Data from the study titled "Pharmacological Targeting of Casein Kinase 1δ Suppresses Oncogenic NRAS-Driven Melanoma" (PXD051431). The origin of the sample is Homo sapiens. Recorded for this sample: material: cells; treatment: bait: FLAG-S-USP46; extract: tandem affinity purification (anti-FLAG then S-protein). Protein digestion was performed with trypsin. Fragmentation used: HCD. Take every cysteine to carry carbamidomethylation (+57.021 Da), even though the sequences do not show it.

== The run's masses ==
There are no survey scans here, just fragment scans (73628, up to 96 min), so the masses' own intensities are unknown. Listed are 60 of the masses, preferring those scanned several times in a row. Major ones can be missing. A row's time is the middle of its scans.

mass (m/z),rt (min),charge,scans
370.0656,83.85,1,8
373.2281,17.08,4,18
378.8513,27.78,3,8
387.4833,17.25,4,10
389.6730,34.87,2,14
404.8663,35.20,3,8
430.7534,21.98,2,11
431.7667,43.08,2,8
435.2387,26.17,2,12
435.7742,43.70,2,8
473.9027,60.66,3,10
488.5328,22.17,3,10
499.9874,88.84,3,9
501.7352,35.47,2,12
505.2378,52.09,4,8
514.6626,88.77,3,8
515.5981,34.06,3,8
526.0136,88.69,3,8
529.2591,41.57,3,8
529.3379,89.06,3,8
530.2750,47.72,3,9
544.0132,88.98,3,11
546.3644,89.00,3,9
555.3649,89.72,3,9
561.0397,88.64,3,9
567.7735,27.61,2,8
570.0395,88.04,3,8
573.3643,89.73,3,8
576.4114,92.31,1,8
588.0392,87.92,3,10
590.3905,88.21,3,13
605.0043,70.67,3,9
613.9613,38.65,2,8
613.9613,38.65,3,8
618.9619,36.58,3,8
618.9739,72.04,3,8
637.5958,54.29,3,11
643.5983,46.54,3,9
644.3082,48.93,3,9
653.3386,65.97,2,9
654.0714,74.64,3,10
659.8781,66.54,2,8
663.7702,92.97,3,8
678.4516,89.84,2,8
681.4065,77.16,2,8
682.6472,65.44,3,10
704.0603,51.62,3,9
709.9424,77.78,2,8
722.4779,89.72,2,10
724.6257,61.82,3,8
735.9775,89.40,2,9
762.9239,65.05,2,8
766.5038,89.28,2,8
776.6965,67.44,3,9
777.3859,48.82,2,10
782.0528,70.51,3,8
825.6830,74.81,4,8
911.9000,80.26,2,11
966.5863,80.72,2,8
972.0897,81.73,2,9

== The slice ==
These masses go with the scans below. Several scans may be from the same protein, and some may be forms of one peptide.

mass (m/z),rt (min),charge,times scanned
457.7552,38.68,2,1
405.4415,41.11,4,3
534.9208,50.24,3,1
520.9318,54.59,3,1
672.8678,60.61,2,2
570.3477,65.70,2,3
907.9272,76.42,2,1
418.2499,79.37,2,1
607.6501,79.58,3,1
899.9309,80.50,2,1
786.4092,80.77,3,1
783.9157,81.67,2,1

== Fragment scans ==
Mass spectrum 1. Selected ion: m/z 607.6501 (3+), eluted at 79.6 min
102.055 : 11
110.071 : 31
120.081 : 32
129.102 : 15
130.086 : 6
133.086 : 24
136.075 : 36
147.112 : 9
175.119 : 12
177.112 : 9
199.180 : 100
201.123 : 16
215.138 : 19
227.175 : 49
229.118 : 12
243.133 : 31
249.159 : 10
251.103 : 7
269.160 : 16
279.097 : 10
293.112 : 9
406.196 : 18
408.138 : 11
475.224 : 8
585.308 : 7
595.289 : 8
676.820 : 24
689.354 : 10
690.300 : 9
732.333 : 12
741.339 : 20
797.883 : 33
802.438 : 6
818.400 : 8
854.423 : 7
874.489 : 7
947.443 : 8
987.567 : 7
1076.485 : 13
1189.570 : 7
Proposed peptides:
1. LLLEYLEEKYEEHL (0.99)
Source protein: Glutathione S-transferase class-mu 26 kDa isozyme (P08515, Schistosoma japonicum)
Matched peaks:
269.16	y2
690.30	y5
818.40	y6
947.44	y7
1076.49	y8
1189.57	y9
595.29	y9²⁺
676.82	y10²⁺
741.34	y11²⁺
797.88	y12²⁺
854.42	y13²⁺
227.18	b2
874.49	b7
732.33	y11-H2O²⁺
199.18	a2
215.14	internal LE-CO
243.13	internal LE
293.11	internal EY
406.20	internal LEY
102.06	imm(E)
110.07	imm(H)
136.08	imm(Y)

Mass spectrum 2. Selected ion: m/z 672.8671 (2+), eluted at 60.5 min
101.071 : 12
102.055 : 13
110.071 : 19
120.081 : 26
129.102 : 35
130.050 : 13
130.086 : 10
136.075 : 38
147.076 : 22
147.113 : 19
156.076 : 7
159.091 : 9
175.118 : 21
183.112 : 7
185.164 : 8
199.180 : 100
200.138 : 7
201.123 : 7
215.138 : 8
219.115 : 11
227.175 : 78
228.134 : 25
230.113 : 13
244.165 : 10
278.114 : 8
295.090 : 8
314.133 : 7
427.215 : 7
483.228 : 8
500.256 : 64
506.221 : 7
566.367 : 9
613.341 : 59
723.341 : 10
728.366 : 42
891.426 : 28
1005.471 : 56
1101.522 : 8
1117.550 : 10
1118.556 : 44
Proposed peptides:
1. LIINYDLPNNR (0.99)
Source protein: Eukaryotic initiation factor 4A-III (EIF4A3, P38919)
Matched peaks:
175.12	y1
500.26	y4
613.34	y5
728.37	y6
891.43	y7
1005.47	y8
1118.56	y9
227.18	b2
483.23	y4-NH3
1101.52	y9-NH3
199.18	a2
200.14	internal IN-CO
228.13	internal IN
278.11	internal NY
506.22	internal INYD
136.08	imm(Y)

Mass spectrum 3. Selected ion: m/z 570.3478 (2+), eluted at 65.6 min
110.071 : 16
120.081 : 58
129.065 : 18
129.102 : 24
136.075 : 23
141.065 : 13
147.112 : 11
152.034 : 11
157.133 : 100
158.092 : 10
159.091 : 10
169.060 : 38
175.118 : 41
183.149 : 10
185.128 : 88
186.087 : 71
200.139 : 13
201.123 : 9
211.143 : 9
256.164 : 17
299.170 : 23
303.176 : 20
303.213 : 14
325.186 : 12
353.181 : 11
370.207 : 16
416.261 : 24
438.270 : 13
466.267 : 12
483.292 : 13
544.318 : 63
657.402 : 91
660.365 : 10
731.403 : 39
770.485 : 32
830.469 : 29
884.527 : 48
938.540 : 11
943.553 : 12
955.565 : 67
Proposed peptides:
1. ALANLLQIQR (0.99)
Source protein: RNA transcription, translation and transport factor protein (RTRAF, Q9Y224)
Matched peaks:
175.12	y1
303.18	y2
416.26	y3
544.32	y4
657.40	y5
770.49	y6
884.53	y7
955.57	y8
185.13	b2
256.16	b3
370.21	b4
483.29	b5
158.09	y1-NH3
938.54	y8-NH3
353.18	b4-NH3
466.27	b5-NH3
157.13	a2
186.09	internal AN
299.17	internal LAN

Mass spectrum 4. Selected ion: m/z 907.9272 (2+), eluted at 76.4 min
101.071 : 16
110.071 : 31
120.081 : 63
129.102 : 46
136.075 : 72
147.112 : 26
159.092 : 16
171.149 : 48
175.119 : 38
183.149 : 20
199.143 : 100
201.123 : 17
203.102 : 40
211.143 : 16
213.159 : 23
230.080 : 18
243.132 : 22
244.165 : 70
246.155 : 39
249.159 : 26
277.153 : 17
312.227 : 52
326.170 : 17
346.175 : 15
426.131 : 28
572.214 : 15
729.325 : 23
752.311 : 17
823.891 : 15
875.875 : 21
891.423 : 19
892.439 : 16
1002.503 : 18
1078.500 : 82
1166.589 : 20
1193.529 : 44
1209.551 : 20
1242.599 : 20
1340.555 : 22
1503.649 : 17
Proposed peptides:
1. VVLYM(ox)DPMCLDAFPK (0.99)
Source protein: Glutathione S-transferase class-mu 26 kDa isozyme (P08515, Schistosoma japonicum)
Matched peaks:
147.11	y1
244.17	y2
1078.50	y9
1193.53	y10
1340.56	y11
752.31	y12²⁺
199.14	b2
312.23	b3
129.10	y1-H2O
171.15	a2
213.16	internal VL
249.16	internal LY-CO
277.15	internal LY
426.13	internal YM(ox)D
120.08	imm(F)
136.08	imm(Y)

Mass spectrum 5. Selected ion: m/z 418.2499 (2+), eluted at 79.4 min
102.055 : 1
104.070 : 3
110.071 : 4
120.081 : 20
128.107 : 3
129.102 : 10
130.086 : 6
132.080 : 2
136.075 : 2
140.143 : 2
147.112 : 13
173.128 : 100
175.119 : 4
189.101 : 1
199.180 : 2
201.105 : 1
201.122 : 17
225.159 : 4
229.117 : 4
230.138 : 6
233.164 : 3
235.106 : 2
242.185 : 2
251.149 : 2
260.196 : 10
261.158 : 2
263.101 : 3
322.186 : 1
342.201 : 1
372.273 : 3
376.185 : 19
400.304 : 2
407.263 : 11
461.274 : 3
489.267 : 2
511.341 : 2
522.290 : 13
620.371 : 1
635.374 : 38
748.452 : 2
Proposed peptides:
1. SLLDFLK (0.99)
Source protein: Tyrosine-protein kinase Lyn (LYN, P07948) (or a close relative)
Matched peaks:
147.11	y1
260.20	y2
407.26	y3
522.29	y4
635.37	y5
748.45	y6
201.12	b2
129.10	y1-H2O
130.09	y1-NH3
242.19	y2-H2O
173.13	a2
229.12	internal LD
233.16	internal FL-CO
235.11	internal DF-CO
261.16	internal FL
263.10	internal DF
342.20	internal LLD
376.19	internal LDF
489.27	internal LLDF
120.08	imm(F)

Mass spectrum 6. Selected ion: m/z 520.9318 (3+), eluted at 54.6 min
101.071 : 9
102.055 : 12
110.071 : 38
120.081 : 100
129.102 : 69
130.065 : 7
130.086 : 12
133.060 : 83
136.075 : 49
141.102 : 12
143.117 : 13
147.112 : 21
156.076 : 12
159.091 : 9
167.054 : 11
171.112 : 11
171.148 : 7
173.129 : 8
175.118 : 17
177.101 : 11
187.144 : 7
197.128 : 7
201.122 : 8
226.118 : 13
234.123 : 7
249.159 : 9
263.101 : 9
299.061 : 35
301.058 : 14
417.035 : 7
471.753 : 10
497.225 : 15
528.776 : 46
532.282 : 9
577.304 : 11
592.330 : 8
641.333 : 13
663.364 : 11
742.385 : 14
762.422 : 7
Proposed peptides:
1. KLTALDYHNPAGFN (0.85)
Source protein: RNA transcription, translation and transport factor protein (RTRAF, Q9Y224)
Matched peaks:
133.06	y1
471.75	b8²⁺
528.78	b9²⁺
577.30	b10²⁺
641.33	b12²⁺
263.10	y2-NH3
226.12	internal PAG
110.07	imm(H)
120.08	imm(F)
136.08	imm(Y)

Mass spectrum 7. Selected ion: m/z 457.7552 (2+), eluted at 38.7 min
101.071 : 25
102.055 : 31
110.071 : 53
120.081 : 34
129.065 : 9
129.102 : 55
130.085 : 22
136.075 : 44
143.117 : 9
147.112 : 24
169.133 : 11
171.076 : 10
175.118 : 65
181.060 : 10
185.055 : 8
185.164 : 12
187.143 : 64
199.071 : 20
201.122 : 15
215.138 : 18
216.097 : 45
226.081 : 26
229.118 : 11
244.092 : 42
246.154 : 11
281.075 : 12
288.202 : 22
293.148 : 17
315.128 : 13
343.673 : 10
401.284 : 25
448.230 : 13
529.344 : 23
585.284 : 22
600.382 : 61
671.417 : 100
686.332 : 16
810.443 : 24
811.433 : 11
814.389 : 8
Proposed peptides:
1. NEAAQILR (0.99)
Source protein: RNA transcription, translation and transport factor protein (RTRAF, Q9Y224)
Matched peaks:
175.12	y1
288.20	y2
401.28	y3
529.34	y4
600.38	y5
671.42	y6
244.09	b2
315.13	b3
226.08	b2-H2O
216.10	a2
101.07	imm(Q)
102.06	imm(E)

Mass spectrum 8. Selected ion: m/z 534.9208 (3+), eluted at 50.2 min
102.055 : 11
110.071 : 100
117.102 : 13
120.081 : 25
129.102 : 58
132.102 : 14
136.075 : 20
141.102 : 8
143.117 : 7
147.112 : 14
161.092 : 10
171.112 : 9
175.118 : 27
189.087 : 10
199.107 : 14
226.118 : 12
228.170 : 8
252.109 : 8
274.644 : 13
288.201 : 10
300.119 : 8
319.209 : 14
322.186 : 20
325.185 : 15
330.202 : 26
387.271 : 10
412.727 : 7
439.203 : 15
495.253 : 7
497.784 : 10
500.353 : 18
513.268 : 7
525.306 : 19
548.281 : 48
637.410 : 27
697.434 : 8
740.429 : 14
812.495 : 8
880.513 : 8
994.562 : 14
Proposed peptides:
1. TSIHNFM(ox)AHPEFR (0.60)
2. SSIHNFMTHPEFR (0.05)
More than one sequence is compatible with the scan.
Matched peaks for the first candidate:
175.12	y1
322.19	y2
226.12	y3²⁺
548.28	y4
274.64	y4²⁺
189.09	b2
161.09	a2
102.06	imm(E)
110.07	imm(H)
120.08	imm(F)

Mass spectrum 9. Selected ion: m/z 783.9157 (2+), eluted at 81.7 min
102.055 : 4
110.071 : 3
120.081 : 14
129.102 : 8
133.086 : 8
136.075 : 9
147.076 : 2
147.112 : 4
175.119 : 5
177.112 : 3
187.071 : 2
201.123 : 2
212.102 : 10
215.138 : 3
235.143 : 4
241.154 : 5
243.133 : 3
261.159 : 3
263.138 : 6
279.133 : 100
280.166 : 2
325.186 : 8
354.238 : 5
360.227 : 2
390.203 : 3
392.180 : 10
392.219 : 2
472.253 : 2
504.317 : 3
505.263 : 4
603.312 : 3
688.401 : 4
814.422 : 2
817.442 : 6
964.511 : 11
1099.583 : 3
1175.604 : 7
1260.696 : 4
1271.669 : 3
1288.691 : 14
Proposed peptides:
1. KFELGLEFPNLPY (0.85)
Source protein: Glutathione S-transferase class-mu 26 kDa isozyme (P08515, Schistosoma japonicum)
Matched peaks:
279.13	y2
392.22	y3
603.31	y5
688.40	b6
817.44	b7
964.51	b8
1175.60	b10
1288.69	b11
1271.67	b11-NH3
1260.70	a11
212.10	internal PN
215.14	internal EL-CO
243.13	internal EL
325.19	internal PNL
390.20	internal FEL
472.25	internal FPNL
102.06	imm(E)
120.08	imm(F)
136.08	imm(Y)

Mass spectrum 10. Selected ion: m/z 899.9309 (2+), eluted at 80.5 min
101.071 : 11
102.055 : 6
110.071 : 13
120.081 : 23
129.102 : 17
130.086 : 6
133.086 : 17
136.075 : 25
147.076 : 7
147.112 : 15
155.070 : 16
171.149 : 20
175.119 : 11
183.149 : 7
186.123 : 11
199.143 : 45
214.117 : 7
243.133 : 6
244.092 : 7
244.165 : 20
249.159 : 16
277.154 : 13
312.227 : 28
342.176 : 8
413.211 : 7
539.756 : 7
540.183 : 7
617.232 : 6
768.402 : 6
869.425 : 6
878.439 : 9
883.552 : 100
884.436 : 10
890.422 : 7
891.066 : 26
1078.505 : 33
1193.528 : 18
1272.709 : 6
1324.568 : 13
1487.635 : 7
Relative to scan 4, the neutral mass is about 15.99 Da lighter. Shared peaks include scan 4's b2, b3, y1, y2, y9 and y10. Moved by the same mass: that scan's y11 to 1324.57.
Proposed peptides:
1. VVLYMDPMCLDAFPK (0.99)
Source protein: Glutathione S-transferase class-mu 26 kDa isozyme (P08515, Schistosoma japonicum)
Matched peaks:
147.11	y1
244.17	y2
1078.51	y9
539.76	y9²⁺
1193.53	y10
1324.57	y11
1487.64	y12
199.14	b2
312.23	b3
129.10	y1-H2O
130.09	y1-NH3
171.15	a2
249.16	internal LY-CO
277.15	internal LY
120.08	imm(F)
136.08	imm(Y)

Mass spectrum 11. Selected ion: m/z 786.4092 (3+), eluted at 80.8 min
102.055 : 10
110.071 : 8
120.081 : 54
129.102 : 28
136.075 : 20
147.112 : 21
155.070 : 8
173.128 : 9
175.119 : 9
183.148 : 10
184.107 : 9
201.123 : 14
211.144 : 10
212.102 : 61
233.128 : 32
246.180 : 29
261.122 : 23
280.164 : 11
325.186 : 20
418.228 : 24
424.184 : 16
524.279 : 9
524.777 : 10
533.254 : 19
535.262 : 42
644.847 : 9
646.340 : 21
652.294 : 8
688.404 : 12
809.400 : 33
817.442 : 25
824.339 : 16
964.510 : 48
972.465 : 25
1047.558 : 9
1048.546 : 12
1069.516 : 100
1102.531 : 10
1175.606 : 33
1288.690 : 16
Relative to scan 9, this peptide measures about 790.39 Da heavier. Shared peaks include scan 9's b6, b7, b8, b10 and b11. Shifted by that mass: scan 9's y2 to 1069.52 (y9 here).
Proposed peptides:
1. KFELGLEFPNLPYYIDGDVK (0.99)
Source protein: Glutathione S-transferase class-mu 26 kDa isozyme (P08515, Schistosoma japonicum)
Matched peaks:
147.11	y1
246.18	y2
418.23	y4
533.25	y5
646.34	y6
809.40	y7
972.47	y8
1069.52	y9
535.26	y9²⁺
688.40	b6
817.44	b7
964.51	b8
1175.61	b10
1288.69	b11
644.85	b11²⁺
129.10	y1-H2O
183.15	internal LP-CO
184.11	internal PN-CO
211.14	internal LP
212.10	internal PN
233.13	internal PY-CO
261.12	internal PY
325.19	internal PNL
424.18	internal PYY
652.29	internal PYYID
102.06	imm(E)
120.08	imm(F)
136.08	imm(Y)

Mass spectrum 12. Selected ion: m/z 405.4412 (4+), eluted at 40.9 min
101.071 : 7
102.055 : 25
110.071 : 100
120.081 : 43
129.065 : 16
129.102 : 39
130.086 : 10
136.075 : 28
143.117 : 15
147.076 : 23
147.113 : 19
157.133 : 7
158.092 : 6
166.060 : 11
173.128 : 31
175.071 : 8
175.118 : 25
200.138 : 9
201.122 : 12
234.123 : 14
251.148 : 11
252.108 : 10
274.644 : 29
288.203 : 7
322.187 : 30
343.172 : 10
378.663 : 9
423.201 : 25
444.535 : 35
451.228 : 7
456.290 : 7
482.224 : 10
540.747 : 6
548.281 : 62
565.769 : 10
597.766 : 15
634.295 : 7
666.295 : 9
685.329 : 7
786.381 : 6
Proposed peptides:
1. SSIHNFM(ox)THPEFR (0.99)
Source protein: Plasma membrane calcium-transporting ATPase 1 (ATP2B1, P20020)
Matched peaks:
175.12	y1
322.19	y2
451.23	y3
548.28	y4
274.64	y4²⁺
685.33	y5
343.17	y5²⁺
786.38	y6
540.75	y8²⁺
597.77	y9²⁺
666.30	y10²⁺
444.54	y10³⁺
175.07	b2
482.22	b12³⁺
158.09	y1-NH3
565.77	y9-CH4SO²⁺
634.30	y10-CH4SO²⁺
147.08	a2
173.13	internal SI-CO
201.12	internal SI
251.15	internal IH
252.11	internal HN
102.06	imm(E)
110.07	imm(H)
120.08	imm(F)

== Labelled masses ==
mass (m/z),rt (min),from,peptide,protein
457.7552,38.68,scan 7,NEAAQILR,RTRAF
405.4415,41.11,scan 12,SSIHNFM(ox)THPEFR,ATP2B1
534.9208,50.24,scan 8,TSIHNFM(ox)AHPEFR (uncertain),-
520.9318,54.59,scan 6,KLTALDYHNPAGFN,RTRAF
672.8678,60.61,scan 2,LIINYDLPNNR,EIF4A3
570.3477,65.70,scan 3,ALANLLQIQR,RTRAF
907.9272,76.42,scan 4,VVLYM(ox)DPMCLDAFPK,Glutathione S-transferase class-mu 26 kDa isozyme (P08515)
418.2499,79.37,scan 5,SLLDFLK,LYN (or a close relative)
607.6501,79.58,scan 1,LLLEYLEEKYEEHL,Glutathione S-transferase class-mu 26 kDa isozyme (P08515)
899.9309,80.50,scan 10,VVLYMDPMCLDAFPK,Glutathione S-transferase class-mu 26 kDa isozyme (P08515)
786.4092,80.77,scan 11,KFELGLEFPNLPYYIDGDVK,Glutathione S-transferase class-mu 26 kDa isozyme (P08515)
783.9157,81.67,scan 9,KFELGLEFPNLPY,Glutathione S-transferase class-mu 26 kDa isozyme (P08515)

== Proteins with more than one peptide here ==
- Scans 1, 4, 9, 10 and 11: 4 peptides of Glutathione S-transferase class-mu 26 kDa isozyme (P08515, Schistosoma japonicum). These scans cover residues 19-32, 45-64 and 161-175 of its 218 residues.
- Scans 3, 6 and 7: 3 peptides of RNA transcription, translation and transport factor protein (RTRAF, Q9Y224). These scans cover residues 5-18, 136-145 and 198-205 of its 244 residues.